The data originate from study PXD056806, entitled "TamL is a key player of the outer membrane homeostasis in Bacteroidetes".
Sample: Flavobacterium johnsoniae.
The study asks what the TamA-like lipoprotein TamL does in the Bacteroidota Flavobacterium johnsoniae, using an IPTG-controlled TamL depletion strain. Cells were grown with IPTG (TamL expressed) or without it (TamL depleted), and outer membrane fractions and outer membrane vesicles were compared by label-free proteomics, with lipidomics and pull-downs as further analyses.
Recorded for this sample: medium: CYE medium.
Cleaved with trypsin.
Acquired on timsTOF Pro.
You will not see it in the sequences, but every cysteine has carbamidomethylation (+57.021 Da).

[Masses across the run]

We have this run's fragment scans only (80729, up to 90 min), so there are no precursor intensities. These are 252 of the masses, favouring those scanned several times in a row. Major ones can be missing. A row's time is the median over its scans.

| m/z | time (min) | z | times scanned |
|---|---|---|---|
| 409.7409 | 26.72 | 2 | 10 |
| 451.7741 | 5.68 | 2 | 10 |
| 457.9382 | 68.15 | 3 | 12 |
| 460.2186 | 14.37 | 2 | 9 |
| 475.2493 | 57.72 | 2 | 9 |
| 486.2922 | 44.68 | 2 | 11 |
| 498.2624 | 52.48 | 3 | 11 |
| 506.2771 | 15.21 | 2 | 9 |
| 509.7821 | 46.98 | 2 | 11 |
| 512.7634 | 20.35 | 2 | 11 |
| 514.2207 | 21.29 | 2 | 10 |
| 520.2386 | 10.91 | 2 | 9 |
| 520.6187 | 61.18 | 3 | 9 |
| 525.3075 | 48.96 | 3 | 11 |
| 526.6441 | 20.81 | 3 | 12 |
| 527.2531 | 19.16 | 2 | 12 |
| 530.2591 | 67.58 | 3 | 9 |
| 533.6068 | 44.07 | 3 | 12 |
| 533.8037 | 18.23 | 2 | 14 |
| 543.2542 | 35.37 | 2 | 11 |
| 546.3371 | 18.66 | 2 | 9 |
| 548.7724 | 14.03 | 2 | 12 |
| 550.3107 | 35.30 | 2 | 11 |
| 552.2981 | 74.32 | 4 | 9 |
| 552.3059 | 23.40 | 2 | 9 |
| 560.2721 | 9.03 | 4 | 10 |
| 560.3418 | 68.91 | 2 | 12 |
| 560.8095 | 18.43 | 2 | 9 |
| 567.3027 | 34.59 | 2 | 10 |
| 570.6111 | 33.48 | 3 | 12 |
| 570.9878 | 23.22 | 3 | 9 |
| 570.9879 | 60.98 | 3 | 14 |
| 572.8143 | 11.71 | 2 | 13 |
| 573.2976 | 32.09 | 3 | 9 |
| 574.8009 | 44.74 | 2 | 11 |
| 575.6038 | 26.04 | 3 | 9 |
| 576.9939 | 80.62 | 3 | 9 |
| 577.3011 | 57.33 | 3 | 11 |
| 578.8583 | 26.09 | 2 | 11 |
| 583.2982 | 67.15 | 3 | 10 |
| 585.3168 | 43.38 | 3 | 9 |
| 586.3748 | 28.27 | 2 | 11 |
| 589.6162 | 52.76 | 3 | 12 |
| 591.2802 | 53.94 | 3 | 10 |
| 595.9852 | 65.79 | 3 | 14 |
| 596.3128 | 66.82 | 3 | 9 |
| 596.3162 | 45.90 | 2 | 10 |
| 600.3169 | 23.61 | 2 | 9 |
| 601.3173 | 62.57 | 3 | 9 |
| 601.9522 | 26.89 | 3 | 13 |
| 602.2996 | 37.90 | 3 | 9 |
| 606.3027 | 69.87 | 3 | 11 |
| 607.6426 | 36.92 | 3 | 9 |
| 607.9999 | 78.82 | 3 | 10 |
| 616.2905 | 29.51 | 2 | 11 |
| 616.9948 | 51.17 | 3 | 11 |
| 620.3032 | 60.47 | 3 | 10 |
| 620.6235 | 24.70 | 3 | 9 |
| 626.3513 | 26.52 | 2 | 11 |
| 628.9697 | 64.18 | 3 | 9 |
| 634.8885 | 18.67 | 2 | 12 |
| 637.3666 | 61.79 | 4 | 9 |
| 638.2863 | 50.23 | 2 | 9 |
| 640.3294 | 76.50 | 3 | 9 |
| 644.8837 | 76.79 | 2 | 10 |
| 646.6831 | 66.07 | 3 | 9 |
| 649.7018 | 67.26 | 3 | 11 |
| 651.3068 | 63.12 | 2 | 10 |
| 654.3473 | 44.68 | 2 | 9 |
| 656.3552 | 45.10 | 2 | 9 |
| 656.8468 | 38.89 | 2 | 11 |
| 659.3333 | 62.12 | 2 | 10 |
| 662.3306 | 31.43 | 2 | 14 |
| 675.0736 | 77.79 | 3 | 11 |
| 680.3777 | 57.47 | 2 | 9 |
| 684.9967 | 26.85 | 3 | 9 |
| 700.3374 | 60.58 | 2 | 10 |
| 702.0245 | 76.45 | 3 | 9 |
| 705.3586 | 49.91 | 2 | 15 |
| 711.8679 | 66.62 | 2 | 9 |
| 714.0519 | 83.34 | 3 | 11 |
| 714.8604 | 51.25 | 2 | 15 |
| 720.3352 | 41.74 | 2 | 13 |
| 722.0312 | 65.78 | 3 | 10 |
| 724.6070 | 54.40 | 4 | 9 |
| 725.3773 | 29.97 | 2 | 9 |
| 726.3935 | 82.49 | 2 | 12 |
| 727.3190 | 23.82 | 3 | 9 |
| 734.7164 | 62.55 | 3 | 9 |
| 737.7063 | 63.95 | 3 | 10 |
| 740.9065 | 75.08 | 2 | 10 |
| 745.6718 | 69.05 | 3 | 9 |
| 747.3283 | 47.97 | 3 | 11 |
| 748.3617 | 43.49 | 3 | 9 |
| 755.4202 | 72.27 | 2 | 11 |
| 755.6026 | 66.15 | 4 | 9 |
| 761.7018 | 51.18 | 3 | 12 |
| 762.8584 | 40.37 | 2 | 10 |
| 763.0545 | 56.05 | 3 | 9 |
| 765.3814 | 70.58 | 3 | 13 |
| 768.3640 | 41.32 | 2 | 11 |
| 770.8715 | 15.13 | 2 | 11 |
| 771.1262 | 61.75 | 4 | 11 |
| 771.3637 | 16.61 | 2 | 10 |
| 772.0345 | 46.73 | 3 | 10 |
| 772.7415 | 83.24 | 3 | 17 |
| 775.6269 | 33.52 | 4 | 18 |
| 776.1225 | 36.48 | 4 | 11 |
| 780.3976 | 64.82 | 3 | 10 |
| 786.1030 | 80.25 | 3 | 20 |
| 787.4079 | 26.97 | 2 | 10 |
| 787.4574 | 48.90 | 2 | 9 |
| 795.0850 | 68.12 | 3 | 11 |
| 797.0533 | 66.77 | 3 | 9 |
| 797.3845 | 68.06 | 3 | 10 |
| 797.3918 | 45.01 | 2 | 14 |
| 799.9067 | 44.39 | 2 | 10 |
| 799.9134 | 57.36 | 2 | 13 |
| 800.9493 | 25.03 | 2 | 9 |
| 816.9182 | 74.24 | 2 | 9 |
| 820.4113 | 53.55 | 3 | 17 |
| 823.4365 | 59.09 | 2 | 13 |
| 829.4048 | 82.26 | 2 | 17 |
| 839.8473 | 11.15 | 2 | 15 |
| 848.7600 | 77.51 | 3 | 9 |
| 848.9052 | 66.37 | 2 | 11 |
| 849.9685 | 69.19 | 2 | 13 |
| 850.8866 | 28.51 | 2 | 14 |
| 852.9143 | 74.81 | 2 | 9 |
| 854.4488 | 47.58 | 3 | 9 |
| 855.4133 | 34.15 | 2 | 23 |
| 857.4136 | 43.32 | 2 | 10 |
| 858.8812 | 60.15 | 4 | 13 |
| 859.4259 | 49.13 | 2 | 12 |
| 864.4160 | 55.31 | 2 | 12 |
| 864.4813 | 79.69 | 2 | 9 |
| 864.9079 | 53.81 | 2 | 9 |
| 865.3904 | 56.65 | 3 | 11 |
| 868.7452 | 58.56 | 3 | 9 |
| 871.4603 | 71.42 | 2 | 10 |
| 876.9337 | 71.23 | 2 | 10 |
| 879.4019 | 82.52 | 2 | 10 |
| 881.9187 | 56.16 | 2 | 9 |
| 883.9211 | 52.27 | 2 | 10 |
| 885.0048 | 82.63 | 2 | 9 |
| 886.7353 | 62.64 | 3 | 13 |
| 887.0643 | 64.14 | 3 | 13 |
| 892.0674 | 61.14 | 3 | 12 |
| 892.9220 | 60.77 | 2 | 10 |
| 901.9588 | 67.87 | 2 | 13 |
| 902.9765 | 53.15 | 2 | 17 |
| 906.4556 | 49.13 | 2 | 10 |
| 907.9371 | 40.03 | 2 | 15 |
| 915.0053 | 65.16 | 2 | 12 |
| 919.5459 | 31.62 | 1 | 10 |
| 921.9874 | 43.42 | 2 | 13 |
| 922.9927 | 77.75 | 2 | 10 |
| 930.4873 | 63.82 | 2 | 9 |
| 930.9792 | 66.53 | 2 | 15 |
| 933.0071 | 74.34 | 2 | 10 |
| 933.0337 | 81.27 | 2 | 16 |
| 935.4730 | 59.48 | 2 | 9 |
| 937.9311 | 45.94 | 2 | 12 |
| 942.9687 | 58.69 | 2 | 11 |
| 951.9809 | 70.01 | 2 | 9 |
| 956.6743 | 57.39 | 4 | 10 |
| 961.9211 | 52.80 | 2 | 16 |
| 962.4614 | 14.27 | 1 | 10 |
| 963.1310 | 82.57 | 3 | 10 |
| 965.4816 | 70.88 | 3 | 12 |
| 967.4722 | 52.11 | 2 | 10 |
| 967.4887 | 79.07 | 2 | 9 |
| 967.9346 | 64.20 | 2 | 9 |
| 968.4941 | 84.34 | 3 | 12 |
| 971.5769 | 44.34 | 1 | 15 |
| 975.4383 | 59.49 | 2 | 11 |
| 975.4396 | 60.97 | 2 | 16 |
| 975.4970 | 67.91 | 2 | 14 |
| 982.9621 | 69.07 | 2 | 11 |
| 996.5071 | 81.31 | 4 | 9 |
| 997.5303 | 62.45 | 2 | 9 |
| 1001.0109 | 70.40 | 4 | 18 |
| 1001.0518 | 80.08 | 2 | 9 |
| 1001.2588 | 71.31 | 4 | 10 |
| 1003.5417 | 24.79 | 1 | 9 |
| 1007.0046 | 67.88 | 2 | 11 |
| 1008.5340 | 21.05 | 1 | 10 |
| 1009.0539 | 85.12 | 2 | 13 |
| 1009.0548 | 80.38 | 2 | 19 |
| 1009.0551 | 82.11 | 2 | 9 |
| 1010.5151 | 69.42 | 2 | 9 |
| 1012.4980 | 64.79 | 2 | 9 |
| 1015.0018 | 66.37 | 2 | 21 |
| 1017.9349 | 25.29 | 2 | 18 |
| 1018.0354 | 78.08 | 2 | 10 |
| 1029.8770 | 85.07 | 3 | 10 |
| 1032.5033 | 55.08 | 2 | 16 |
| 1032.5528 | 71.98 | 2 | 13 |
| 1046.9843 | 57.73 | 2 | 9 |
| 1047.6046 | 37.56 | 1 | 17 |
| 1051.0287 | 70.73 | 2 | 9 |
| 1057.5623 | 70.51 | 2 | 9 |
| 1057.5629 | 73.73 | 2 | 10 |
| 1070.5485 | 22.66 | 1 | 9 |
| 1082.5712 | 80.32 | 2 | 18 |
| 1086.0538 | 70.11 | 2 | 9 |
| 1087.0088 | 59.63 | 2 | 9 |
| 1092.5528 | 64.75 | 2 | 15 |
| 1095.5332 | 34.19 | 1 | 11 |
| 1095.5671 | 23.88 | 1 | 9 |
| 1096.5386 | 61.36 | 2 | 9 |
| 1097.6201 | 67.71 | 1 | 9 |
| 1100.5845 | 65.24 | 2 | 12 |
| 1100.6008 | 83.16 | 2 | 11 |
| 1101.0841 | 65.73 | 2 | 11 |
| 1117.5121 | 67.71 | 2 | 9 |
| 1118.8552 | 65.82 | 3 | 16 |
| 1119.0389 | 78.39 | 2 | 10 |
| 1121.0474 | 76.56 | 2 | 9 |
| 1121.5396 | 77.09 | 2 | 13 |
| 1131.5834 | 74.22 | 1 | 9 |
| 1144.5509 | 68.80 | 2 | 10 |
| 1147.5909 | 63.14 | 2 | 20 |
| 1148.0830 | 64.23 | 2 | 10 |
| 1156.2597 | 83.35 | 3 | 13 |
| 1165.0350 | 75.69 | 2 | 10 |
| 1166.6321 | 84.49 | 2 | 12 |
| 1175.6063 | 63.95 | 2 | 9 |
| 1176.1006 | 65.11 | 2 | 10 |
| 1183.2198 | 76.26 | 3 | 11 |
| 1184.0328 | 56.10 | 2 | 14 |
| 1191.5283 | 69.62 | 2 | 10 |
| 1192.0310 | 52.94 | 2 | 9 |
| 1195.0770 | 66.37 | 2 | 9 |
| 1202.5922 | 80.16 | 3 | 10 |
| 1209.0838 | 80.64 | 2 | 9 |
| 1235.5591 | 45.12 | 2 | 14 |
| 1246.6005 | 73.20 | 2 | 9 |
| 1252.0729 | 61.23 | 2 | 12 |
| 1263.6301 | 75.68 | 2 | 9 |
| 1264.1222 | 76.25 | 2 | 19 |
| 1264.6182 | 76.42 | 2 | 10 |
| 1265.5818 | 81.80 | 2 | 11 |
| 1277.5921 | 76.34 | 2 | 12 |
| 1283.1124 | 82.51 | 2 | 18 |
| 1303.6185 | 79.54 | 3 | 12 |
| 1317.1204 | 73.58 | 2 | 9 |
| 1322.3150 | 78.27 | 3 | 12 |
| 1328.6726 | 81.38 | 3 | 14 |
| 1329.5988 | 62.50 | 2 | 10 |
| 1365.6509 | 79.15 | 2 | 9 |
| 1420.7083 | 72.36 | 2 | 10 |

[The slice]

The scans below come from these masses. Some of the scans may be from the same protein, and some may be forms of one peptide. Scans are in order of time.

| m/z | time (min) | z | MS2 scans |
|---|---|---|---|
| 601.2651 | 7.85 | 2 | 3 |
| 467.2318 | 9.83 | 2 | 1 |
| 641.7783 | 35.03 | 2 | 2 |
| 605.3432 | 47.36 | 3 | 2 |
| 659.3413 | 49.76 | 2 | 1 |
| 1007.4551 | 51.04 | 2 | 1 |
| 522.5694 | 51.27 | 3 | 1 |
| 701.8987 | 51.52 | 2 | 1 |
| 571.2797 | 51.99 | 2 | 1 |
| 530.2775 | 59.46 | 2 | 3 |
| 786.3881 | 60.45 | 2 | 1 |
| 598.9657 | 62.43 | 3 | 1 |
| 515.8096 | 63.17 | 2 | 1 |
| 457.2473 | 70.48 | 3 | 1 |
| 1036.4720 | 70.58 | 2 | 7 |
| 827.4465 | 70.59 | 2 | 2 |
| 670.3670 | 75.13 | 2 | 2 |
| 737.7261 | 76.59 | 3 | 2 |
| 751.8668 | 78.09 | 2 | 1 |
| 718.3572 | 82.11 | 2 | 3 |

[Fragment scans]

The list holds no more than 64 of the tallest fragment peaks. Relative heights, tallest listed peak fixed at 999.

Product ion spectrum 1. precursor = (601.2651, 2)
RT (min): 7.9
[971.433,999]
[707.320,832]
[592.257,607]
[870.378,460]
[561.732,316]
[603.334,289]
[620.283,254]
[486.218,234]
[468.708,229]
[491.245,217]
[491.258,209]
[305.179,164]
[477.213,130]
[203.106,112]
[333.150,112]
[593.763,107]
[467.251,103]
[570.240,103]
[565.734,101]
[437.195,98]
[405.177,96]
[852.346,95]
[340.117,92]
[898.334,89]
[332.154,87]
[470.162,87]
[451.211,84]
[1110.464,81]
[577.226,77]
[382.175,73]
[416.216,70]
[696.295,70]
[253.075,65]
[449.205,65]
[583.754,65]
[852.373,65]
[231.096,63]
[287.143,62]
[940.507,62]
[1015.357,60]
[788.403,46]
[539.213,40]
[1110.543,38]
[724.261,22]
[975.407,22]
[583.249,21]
Peptide: TETYSEGESAK
Probability correct: 0.99
Peaks accounted for: 305.18 y_3 | 491.25 y_5 | 620.28 y_6 | 707.32 y_7 | 870.38 y_8 | 971.43 y_9 | 486.22 y_9²⁺ | 231.10 b_2 | 416.22 y_4-H2O | 852.37 y_8-H2O | 477.21 y_9-H2O²⁺ | 203.11 a_2 | 592.26 p-H2O²⁺

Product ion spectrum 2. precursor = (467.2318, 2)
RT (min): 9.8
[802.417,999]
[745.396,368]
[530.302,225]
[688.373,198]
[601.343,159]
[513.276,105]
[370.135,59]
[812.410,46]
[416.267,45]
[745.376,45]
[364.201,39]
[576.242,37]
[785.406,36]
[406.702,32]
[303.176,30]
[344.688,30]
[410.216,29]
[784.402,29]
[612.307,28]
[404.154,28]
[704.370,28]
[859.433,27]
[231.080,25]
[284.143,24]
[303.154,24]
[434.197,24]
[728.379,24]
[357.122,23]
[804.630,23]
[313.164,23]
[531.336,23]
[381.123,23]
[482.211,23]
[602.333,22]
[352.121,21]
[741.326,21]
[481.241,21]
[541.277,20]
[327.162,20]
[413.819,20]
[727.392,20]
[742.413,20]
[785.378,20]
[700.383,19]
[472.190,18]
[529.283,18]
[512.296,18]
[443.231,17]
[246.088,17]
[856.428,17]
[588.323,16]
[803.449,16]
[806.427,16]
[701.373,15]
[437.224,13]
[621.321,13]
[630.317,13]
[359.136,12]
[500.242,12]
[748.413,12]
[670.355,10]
Peptide: MGGSANIQR
Probability correct: 0.99
Peaks accounted for: 303.18 y_2 | 416.27 y_3 | 530.30 y_4 | 601.34 y_5 | 688.37 y_6 | 344.69 y_6²⁺ | 745.40 y_7 | 802.42 y_8 | 246.09 b_3 | 404.15 b_5 | 512.30 y_4-H2O | 513.28 y_4-NH3 | 670.36 y_6-H2O | 727.39 y_7-H2O | 728.38 y_7-NH3 | 364.20 y_7-H2O²⁺ | 784.40 y_8-H2O | 785.38 y_8-NH3 | 741.33 b_8-H2O

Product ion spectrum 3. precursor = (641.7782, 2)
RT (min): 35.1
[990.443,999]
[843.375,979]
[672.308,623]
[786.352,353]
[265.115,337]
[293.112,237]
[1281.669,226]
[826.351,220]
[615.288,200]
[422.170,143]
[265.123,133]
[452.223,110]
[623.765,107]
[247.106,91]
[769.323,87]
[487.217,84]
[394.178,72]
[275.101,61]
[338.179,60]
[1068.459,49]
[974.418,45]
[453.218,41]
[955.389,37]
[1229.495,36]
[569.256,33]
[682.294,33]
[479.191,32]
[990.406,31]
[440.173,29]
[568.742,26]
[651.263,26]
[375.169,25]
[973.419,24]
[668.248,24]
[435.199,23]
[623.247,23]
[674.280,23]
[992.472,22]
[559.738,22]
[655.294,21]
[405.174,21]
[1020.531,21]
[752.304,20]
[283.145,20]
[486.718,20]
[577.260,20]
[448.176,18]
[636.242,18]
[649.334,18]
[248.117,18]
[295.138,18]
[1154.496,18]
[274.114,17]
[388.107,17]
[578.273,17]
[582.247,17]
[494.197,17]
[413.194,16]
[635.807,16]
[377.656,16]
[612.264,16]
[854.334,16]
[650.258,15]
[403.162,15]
Peptide: EYFGNGYNYR
Probability correct: 0.99
Peaks accounted for: 338.18 y_2 | 452.22 y_3 | 615.29 y_4 | 672.31 y_5 | 786.35 y_6 | 843.38 y_7 | 990.44 y_8 | 577.26 y_9²⁺ | 293.11 b_2 | 435.20 y_3-NH3 | 655.29 y_5-NH3 | 769.32 y_6-NH3 | 826.35 y_7-NH3 | 973.42 y_8-NH3 | 487.22 y_8-NH3²⁺ | 568.74 y_9-NH3²⁺ | 275.10 b_2-H2O | 422.17 b_3-H2O | 479.19 b_4-H2O | 650.26 b_6-H2O | 265.12 a_2

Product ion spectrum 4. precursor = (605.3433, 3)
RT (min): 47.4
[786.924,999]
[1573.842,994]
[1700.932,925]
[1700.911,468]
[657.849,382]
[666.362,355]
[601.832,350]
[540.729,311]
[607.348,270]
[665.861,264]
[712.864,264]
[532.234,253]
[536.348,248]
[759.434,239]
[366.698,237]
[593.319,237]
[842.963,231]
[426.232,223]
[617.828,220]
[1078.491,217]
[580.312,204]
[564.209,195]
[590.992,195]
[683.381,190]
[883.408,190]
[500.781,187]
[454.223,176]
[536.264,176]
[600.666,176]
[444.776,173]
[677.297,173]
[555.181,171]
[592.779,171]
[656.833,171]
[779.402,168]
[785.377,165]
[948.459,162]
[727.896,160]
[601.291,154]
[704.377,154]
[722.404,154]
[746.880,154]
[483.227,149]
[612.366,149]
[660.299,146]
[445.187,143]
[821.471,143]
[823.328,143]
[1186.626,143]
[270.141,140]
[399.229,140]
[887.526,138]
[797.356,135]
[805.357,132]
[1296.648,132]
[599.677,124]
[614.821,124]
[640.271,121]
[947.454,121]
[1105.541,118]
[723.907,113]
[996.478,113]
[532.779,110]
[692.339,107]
Peptide: IKEIQNNSHLTYLLK
Probability correct: 0.99
Peaks accounted for: 536.35 y_4 | 887.53 y_7 | 601.83 y_10²⁺ | 665.86 y_11²⁺ | 722.40 y_12²⁺ | 786.92 y_13²⁺ | 1700.93 y_14 | 612.37 b_5 | 532.78 b_9²⁺ | 593.32 y_10-NH3²⁺ | 580.31 b_10-H2O²⁺ | 712.86 b_12-NH3²⁺ | 599.68 p-NH3³⁺ | 666.36 y_11²⁺ 13C

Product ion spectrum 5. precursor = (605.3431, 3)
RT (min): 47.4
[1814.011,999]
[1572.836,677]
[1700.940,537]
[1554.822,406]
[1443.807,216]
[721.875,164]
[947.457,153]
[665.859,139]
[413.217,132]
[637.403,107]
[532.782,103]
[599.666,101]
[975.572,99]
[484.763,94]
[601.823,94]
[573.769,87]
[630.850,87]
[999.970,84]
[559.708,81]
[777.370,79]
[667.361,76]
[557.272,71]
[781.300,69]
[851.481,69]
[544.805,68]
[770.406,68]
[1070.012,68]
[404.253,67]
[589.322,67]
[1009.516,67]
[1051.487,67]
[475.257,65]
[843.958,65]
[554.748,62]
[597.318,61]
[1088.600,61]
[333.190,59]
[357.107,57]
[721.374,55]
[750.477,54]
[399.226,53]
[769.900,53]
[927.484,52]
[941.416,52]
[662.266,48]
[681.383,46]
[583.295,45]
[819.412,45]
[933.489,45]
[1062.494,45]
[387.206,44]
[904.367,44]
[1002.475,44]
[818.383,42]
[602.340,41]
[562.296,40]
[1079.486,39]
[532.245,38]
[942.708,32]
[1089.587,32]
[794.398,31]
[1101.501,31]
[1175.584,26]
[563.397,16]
Same precursor as scan 4 and at about the same time. Shared peaks include scan 4's b_9²⁺, y_10²⁺, y_11²⁺ and y_14.
Peptide: IKEIQNNSHLTYLLK
Probability correct: 0.99
Peaks accounted for: 637.40 y_5 | 750.48 y_6 | 1088.60 y_9 | 544.81 y_9²⁺ | 601.82 y_10²⁺ | 665.86 y_11²⁺ | 1443.81 y_12 | 1572.84 y_13 | 1700.94 y_14 | 927.48 b_8 | 532.78 b_9²⁺ | 589.32 b_10²⁺ | 721.37 b_12²⁺ | 1554.82 b_13 | 630.85 b_11-H2O²⁺ | 599.67 p-NH3³⁺ | 1814.01 p

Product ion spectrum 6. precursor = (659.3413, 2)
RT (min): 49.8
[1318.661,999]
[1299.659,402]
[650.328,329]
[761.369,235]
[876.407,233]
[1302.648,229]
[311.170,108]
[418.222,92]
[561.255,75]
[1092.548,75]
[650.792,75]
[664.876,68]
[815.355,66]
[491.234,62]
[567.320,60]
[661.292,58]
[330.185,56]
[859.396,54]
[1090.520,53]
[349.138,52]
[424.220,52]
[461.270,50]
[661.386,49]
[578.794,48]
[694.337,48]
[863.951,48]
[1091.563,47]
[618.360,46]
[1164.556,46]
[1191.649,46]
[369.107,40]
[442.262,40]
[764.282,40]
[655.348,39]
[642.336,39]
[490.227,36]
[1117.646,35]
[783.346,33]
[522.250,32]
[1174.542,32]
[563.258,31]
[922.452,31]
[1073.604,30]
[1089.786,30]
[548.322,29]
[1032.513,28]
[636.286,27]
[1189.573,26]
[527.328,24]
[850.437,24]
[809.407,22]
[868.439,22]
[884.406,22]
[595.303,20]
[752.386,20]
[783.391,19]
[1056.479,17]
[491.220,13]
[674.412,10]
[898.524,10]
Peptide: QVTIDSLAEADR
Probability correct: 0.90
Peaks accounted for: 490.23 y_4 | 561.26 y_5 | 761.37 y_7 | 876.41 y_8 | 1090.52 y_10 | 1189.57 y_11 | 595.30 y_11²⁺ | 442.26 b_4 | 311.17 b_3-H2O | 650.33 p-H2O²⁺

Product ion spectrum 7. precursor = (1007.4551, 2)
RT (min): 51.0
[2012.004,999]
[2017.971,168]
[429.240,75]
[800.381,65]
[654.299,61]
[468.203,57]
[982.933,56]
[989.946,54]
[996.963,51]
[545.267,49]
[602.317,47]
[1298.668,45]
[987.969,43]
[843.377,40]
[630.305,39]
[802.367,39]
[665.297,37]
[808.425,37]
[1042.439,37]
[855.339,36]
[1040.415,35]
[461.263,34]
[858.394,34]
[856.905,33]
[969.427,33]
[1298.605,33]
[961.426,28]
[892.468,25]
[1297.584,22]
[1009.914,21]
Peptide: SVELNSSTGVCCAGMNSLK
Probability correct: 0.90
Peaks accounted for: 461.26 y_4 | 1040.42 y_9 | 1297.58 y_12 | 429.24 b_4 | 630.31 b_6 | 800.38 b_8-H2O | 858.39 b_9-NH3

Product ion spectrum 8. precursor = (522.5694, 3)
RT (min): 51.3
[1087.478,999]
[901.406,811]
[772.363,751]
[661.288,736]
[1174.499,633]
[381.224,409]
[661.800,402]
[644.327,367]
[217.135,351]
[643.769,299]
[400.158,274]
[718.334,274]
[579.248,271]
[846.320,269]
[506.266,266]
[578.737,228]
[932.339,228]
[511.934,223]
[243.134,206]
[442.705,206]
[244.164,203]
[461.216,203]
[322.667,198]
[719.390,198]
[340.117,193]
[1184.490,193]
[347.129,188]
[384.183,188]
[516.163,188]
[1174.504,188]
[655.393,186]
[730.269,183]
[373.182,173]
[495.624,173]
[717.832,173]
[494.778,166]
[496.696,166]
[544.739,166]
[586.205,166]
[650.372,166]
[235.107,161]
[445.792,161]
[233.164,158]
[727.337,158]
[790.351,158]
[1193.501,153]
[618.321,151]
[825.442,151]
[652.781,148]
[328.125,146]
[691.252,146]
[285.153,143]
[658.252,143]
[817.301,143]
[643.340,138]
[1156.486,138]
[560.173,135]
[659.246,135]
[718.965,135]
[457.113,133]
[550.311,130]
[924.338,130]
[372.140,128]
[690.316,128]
Peptide: MLFSGEEEDFHPK
Probability correct: 0.99
Peaks accounted for: 244.16 y_2 | 381.22 y_3 | 772.36 y_6 | 901.41 y_7 | 1087.48 y_9 | 1174.50 y_10 | 661.29 y_11²⁺ | 717.83 y_12²⁺ | 1156.49 y_10-H2O | 652.78 y_11-NH3²⁺ | 217.14 a_2 | 718.33 y_12²⁺ 13C

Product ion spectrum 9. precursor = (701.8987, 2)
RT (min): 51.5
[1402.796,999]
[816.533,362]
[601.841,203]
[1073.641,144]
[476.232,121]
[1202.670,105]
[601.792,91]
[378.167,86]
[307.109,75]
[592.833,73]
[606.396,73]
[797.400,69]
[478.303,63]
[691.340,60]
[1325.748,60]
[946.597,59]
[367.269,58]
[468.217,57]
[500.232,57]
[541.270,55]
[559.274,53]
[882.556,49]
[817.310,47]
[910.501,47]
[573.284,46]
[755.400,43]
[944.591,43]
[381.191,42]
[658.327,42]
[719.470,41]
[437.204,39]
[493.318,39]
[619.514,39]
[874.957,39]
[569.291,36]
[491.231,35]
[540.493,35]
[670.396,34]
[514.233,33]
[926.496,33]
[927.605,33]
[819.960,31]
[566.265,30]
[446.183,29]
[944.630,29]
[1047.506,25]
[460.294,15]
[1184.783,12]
Peptide: SLEEQPIIAFKK
Probability correct: 0.99
Peaks accounted for: 493.32 y_4 | 606.40 y_5 | 719.47 y_6 | 816.53 y_7 | 944.59 y_8 | 1073.64 y_9 | 1202.67 y_10 | 601.84 y_10²⁺ | 797.40 b_7 | 910.50 b_8 | 592.83 y_10-H2O²⁺ | 1402.80 p | 460.29 internal IAFK | 500.23 internal LEEQ

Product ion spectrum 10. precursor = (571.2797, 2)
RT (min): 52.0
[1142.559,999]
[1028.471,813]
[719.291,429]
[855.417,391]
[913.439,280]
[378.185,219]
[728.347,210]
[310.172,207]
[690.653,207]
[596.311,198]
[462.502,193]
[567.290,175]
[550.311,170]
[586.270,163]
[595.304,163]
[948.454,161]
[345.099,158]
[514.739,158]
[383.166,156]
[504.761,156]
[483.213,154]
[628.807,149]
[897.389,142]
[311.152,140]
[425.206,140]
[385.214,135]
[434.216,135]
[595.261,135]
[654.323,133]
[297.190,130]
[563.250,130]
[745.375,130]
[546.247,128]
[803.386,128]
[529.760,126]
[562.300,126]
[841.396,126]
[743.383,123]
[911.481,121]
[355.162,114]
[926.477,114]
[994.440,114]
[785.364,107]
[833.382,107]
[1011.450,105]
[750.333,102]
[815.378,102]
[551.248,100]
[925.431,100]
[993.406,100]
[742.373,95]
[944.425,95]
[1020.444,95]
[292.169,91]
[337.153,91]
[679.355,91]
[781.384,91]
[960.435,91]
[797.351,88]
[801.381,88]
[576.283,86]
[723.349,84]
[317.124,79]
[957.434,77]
Peptide: none found

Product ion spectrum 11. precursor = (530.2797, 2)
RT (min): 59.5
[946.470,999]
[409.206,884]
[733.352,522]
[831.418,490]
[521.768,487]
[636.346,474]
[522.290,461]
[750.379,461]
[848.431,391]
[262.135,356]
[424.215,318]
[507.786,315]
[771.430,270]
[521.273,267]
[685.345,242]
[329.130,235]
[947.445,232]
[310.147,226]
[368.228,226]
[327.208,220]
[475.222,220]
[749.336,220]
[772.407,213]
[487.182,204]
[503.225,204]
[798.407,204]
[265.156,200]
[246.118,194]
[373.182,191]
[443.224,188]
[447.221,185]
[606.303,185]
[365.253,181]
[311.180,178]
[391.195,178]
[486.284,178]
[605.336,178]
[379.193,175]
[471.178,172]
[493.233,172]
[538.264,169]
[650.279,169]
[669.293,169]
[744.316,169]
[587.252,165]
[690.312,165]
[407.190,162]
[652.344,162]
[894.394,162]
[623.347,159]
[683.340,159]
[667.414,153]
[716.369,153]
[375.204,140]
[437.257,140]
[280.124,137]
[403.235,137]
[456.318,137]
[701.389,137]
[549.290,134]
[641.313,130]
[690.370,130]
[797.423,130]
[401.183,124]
Peptide: LYNFFIDK
Probability correct: 0.90
Peaks accounted for: 262.14 y_2 | 522.29 y_4 | 946.47 y_7 | 391.20 b_3 | 538.26 b_4 | 685.35 b_5 | 798.41 b_6 | 652.34 y_5-NH3 | 373.18 b_3-H2O | 521.27 p-H2O²⁺ | 521.77 p-NH3²⁺

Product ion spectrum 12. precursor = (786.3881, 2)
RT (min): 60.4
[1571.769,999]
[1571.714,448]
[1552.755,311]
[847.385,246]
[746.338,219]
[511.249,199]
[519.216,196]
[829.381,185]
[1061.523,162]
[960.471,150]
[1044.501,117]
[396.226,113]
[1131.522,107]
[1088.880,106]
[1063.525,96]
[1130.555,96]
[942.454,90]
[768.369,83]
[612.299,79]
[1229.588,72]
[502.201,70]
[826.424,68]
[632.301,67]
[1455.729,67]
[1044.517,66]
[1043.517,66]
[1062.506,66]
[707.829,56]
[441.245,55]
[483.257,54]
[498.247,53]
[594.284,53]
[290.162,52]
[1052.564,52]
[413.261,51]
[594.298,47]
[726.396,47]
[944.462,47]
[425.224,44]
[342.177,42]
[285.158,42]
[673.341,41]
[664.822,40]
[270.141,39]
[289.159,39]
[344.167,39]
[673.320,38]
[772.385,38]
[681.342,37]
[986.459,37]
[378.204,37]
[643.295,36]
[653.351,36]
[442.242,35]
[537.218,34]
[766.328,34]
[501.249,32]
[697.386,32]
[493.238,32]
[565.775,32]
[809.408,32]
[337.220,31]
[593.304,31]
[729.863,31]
Peptide: none found

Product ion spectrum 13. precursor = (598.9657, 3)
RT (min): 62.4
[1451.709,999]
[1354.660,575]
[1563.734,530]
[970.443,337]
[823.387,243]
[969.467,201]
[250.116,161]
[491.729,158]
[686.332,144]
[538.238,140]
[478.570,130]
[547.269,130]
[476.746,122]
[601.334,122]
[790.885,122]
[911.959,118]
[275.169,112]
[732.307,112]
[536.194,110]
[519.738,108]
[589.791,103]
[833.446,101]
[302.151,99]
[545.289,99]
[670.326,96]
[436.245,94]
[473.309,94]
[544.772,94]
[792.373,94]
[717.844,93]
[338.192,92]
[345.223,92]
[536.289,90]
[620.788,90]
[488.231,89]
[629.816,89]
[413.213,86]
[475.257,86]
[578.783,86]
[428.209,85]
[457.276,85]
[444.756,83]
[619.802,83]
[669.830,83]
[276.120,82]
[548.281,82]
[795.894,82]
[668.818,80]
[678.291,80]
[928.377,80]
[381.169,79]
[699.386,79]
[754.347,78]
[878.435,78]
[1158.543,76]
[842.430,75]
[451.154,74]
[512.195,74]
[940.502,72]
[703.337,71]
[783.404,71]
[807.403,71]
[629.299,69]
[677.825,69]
Peptide: TIEPPTSVFHSNFYR
Probability correct: 0.99
Peaks accounted for: 686.33 y_5 | 823.39 y_6 | 970.44 y_7 | 578.78 y_9²⁺ | 629.30 y_10²⁺ | 1354.66 y_11 | 677.83 y_11²⁺ | 1451.71 y_12 | 790.89 y_13²⁺ | 620.79 y_10-NH3²⁺ | 668.82 y_11-H2O²⁺ | 717.84 y_12-NH3²⁺ | 1563.73 y_13-NH3 | 589.79 b_11-H2O²⁺

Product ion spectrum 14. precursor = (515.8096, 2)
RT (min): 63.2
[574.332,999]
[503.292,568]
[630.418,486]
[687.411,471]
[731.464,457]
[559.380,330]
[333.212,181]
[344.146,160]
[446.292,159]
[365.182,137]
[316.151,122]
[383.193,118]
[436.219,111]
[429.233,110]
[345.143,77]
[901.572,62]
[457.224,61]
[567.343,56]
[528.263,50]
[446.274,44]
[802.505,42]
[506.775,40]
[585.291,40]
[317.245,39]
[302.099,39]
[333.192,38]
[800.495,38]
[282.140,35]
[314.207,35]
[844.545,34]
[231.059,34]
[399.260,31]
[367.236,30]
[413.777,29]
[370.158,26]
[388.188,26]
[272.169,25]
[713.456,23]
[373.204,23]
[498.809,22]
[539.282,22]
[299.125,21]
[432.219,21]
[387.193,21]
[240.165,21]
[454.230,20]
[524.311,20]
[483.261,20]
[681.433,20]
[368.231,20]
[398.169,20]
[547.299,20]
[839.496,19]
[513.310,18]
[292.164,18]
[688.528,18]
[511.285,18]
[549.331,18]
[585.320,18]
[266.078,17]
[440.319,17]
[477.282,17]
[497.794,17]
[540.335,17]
Peptide: EGLTAIISVK
Probability correct: 0.99
Peaks accounted for: 333.21 y_3 | 446.29 y_4 | 559.38 y_5 | 630.42 y_6 | 731.46 y_7 | 844.55 y_8 | 901.57 y_9 | 585.32 b_6 | 713.46 y_7-H2O | 413.78 y_8-H2O²⁺ | 282.14 b_3-H2O | 383.19 b_4-H2O | 454.23 b_5-H2O | 314.21 internal IIS | 399.26 internal LTAI

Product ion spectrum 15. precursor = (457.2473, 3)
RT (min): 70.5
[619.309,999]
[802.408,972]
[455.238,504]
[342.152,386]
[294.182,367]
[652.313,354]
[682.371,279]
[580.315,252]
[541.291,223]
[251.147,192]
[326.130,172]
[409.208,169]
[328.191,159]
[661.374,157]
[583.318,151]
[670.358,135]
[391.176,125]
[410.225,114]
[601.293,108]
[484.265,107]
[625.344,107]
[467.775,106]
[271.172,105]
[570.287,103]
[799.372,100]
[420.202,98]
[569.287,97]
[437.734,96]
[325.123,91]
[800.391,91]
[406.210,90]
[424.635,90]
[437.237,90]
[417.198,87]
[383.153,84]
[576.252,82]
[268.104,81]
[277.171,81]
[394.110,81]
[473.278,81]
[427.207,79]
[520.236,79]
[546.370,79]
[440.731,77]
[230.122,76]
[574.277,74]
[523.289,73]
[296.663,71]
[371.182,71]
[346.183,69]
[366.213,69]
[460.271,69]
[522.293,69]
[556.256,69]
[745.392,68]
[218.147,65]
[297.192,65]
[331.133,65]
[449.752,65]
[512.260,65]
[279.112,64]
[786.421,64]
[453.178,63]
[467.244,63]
Peptide: GFHILGGPS(-18.01)LDFK
Probability correct: 0.85
Peaks accounted for: 294.18 y_2 | 409.21 y_3 | 522.29 y_4 | 745.39 y_7 | 802.41 y_8 | 583.32 y_11²⁺ | 342.15 b_3 | 455.24 b_4 | 625.34 b_6 | 682.37 b_7 | 574.28 y_5-NH3 | 670.36 y_6-H2O | 437.24 b_4-H2O

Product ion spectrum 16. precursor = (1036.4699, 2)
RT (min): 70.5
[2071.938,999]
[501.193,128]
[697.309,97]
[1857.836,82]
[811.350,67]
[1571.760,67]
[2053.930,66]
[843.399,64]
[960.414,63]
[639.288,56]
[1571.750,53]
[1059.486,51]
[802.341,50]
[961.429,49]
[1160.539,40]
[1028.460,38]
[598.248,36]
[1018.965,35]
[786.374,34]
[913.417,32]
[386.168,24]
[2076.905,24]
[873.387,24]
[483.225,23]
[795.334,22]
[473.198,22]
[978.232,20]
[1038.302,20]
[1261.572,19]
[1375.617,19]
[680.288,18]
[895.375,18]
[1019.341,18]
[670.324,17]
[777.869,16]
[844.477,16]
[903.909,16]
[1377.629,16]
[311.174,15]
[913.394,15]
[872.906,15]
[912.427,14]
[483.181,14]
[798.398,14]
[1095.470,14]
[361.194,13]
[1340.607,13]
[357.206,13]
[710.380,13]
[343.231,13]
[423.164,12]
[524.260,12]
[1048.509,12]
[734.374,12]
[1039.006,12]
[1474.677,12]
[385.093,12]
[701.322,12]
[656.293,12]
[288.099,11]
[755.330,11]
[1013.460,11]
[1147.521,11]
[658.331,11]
Peptide: unassigned

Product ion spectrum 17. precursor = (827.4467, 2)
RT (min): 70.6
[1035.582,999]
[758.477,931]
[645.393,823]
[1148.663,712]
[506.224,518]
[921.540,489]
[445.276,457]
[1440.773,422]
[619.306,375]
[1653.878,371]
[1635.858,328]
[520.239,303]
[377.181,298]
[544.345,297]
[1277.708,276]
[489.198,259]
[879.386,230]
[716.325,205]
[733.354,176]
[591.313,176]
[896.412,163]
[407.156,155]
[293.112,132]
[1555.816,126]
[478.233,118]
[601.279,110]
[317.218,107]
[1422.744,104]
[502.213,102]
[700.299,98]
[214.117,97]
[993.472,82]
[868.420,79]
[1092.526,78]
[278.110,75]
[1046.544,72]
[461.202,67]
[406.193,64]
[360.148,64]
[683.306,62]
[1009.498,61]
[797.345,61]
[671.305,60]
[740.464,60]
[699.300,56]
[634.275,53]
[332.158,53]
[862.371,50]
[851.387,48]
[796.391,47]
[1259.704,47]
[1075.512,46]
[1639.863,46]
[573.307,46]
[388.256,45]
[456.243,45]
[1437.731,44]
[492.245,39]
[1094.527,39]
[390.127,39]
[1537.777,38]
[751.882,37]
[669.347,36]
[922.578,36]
Peptide: VNYELNYLTVGAVAK
Probability correct: 0.99
Peaks accounted for: 317.22 y_3 | 388.26 y_4 | 445.28 y_5 | 544.35 y_6 | 645.39 y_7 | 758.48 y_8 | 921.54 y_9 | 1035.58 y_10 | 1148.66 y_11 | 1277.71 y_12 | 1440.77 y_13 | 214.12 b_2 | 377.18 b_3 | 506.22 b_4 | 619.31 b_5 | 733.35 b_6 | 896.41 b_7 | 1009.50 b_8 | 740.46 y_8-H2O | 1259.70 y_12-H2O | 1537.78 y_14-NH3 | 489.20 b_4-NH3 | 716.33 b_6-NH3 | 879.39 b_7-NH3 | 1092.53 b_9-H2O | 591.31 a_5 | 868.42 a_7 | 1653.88 p | 293.11 internal YE | 406.19 internal YEL | 407.16 internal NYE | 492.25 internal NYLT | 520.24 internal NYEL

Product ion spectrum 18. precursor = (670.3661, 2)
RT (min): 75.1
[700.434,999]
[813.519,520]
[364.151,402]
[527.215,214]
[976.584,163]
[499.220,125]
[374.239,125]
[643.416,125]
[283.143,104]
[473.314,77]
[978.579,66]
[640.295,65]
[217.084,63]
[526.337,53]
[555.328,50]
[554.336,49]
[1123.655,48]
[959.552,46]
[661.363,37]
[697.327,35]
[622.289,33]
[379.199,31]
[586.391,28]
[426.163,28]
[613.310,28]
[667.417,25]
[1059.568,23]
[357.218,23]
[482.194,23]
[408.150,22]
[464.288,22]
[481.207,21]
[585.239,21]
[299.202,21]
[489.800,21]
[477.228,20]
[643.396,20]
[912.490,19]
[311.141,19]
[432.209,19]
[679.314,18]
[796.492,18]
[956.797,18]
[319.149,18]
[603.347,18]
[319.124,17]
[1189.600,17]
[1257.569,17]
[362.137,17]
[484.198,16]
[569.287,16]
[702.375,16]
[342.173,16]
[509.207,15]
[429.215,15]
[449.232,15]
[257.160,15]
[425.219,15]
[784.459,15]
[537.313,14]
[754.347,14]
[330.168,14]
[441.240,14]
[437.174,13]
Peptide: TDFYIGGLVNIK
Probability correct: 0.99
Peaks accounted for: 374.24 y_3 | 473.31 y_4 | 586.39 y_5 | 643.42 y_6 | 700.43 y_7 | 813.52 y_8 | 976.58 y_9 | 1123.66 y_10 | 217.08 b_2 | 364.15 b_3 | 527.22 b_4 | 640.30 b_5 | 697.33 b_6 | 754.35 b_7 | 357.22 y_3-NH3 | 796.49 y_8-NH3 | 959.55 y_9-NH3 | 509.21 b_4-H2O | 622.29 b_5-H2O | 679.31 b_6-H2O | 499.22 a_4 | 661.36 p-H2O²⁺ | 283.14 internal FY-CO | 311.14 internal FY

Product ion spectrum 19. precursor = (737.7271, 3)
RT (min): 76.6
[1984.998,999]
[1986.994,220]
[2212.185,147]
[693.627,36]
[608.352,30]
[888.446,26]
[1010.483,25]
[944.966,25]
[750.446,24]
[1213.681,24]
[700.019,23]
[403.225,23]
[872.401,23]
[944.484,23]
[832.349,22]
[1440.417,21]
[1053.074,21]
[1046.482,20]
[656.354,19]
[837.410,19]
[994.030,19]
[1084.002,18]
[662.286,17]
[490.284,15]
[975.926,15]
Peptide: IIPITSEMDGEKFFILTEK
Probability correct: 0.90
Peaks accounted for: 490.28 y_4 | 750.45 y_6 | 837.41 y_14²⁺ | 944.48 y_16²⁺ | 1985.00 y_17

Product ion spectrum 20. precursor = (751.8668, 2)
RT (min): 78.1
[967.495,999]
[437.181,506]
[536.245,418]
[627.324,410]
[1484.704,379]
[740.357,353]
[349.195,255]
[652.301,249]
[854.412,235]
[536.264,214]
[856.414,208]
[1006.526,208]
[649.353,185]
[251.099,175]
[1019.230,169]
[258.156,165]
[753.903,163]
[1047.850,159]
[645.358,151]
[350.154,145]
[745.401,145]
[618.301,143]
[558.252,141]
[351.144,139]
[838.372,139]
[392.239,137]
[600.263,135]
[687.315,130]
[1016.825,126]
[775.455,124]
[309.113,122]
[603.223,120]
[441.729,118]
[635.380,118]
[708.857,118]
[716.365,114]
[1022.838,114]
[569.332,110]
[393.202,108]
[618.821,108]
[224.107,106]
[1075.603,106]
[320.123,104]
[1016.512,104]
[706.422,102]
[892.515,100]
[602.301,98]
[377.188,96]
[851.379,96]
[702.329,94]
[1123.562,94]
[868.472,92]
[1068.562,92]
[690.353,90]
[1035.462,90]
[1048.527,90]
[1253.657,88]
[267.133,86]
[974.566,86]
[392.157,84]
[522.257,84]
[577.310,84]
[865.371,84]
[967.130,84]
Peptide: SYWVINYLDMAK
Probability correct: 0.99
Peaks accounted for: 349.20 y_3 | 577.31 y_5 | 740.36 y_6 | 854.41 y_7 | 967.50 y_8 | 251.10 b_2 | 437.18 b_3 | 536.25 b_4 | 618.30 y_10-NH3²⁺

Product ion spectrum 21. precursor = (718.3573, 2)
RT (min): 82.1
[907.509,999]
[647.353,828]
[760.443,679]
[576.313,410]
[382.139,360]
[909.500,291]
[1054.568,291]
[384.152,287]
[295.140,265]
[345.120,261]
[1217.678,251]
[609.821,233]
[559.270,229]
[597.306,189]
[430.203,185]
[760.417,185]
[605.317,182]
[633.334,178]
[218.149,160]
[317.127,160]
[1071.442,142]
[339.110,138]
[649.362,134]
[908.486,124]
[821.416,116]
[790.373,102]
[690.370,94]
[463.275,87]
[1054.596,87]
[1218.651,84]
Peptide: SMYFFLANMLAK
Probability correct: 0.99
Peaks accounted for: 218.15 y_2 | 576.31 y_5 | 647.35 y_6 | 760.44 y_7 | 907.51 y_8 | 1054.57 y_9 | 382.14 b_3 | 317.13 internal ANM

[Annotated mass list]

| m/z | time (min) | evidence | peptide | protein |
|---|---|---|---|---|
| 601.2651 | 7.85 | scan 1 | TETYSEGESAK | Cytochrome c (A0A1M5RGK7) |
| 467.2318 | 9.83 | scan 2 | MGGSANIQR | gyrB |
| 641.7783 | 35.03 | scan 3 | EYFGNGYNYR | Outer membrane protein beta-barrel domain-containing protein (A0A1M5HHW4) |
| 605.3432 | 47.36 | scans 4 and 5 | IKEIQNNSHLTYLLK | Uncharacterized protein (A5FDV1) |
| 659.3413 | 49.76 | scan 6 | QVTIDSLAEADR | gyrB |
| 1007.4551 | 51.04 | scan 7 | SVELNSSTGVCCAGMNSLK | 3-oxoacyl-[acyl-carrier-protein] synthase-3 (A0A1M6PZH4) |
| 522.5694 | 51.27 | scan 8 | MLFSGEEEDFHPK | Integral membrane protein TerC (A5FHE0) |
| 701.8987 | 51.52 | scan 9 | SLEEQPIIAFKK | 3-oxoacyl-[acyl-carrier-protein] synthase-3 (A0A1M6PZH4) |
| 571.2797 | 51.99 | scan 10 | unlabelled | - |
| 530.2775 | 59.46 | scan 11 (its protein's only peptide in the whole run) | LYNFFIDK | bioA (rests on one peptide) |
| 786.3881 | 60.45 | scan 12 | unlabelled | - |
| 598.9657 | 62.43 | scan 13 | TIEPPTSVFHSNFYR | Uncharacterized protein (A5FDV1) |
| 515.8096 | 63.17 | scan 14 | EGLTAIISVK | gyrB |
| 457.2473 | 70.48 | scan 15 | GFHILGGPS(-18.01)LDFK | Outer membrane protein beta-barrel domain-containing protein (A0A1M5HHW4) |
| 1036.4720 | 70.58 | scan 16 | unlabelled | - |
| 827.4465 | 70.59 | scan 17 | VNYELNYLTVGAVAK | Outer membrane protein beta-barrel domain-containing protein (A0A1M5HHW4) |
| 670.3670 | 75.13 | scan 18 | TDFYIGGLVNIK | Outer membrane protein beta-barrel domain-containing protein (A0A1M5HHW4) |
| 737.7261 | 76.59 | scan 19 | IIPITSEMDGEKFFILTEK | Integral membrane protein TerC (A5FHE0) |
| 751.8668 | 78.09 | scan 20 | SYWVINYLDMAK | Antitoxin SocA-like Panacea domain-containing protein (A5FDU0) |
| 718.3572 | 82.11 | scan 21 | SMYFFLANMLAK | Integral membrane protein TerC (A5FHE0) |

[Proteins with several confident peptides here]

- Scans 2, 6 and 14: 3 peptides of DNA gyrase subunit B (gyrB, A0A1M7C1Y7). These scans cover residues 327-336, 573-581 and 607-618 of its 646 residues.
- Scans 3, 15, 17 and 18: 4 peptides of Outer membrane protein beta-barrel domain-containing protein (SAMN05444388_101864, A0A1M5HHW4). These scans cover residues 47-58, 80-89, 91-105 and 112-124 of its 200 residues.
- Scans 4, 5 and 13: 2 peptides of Uncharacterized protein (Fjoh_3605, A5FDV1). These scans cover residues 65-79 and 355-369 of its 380 residues.
- Scans 7 and 9: 2 peptides of 3-oxoacyl-[acyl-carrier-protein] synthase-3 (SAMN05444388_101847, A0A1M6PZH4). These scans cover residues 114-132 and 172-183 of its 377 residues.
- Scans 8, 19 and 21: 3 peptides of Integral membrane protein TerC (Fjoh_2343, A5FHE0). These scans cover residues 155-167, 178-196 and 249-260 of its 324 residues.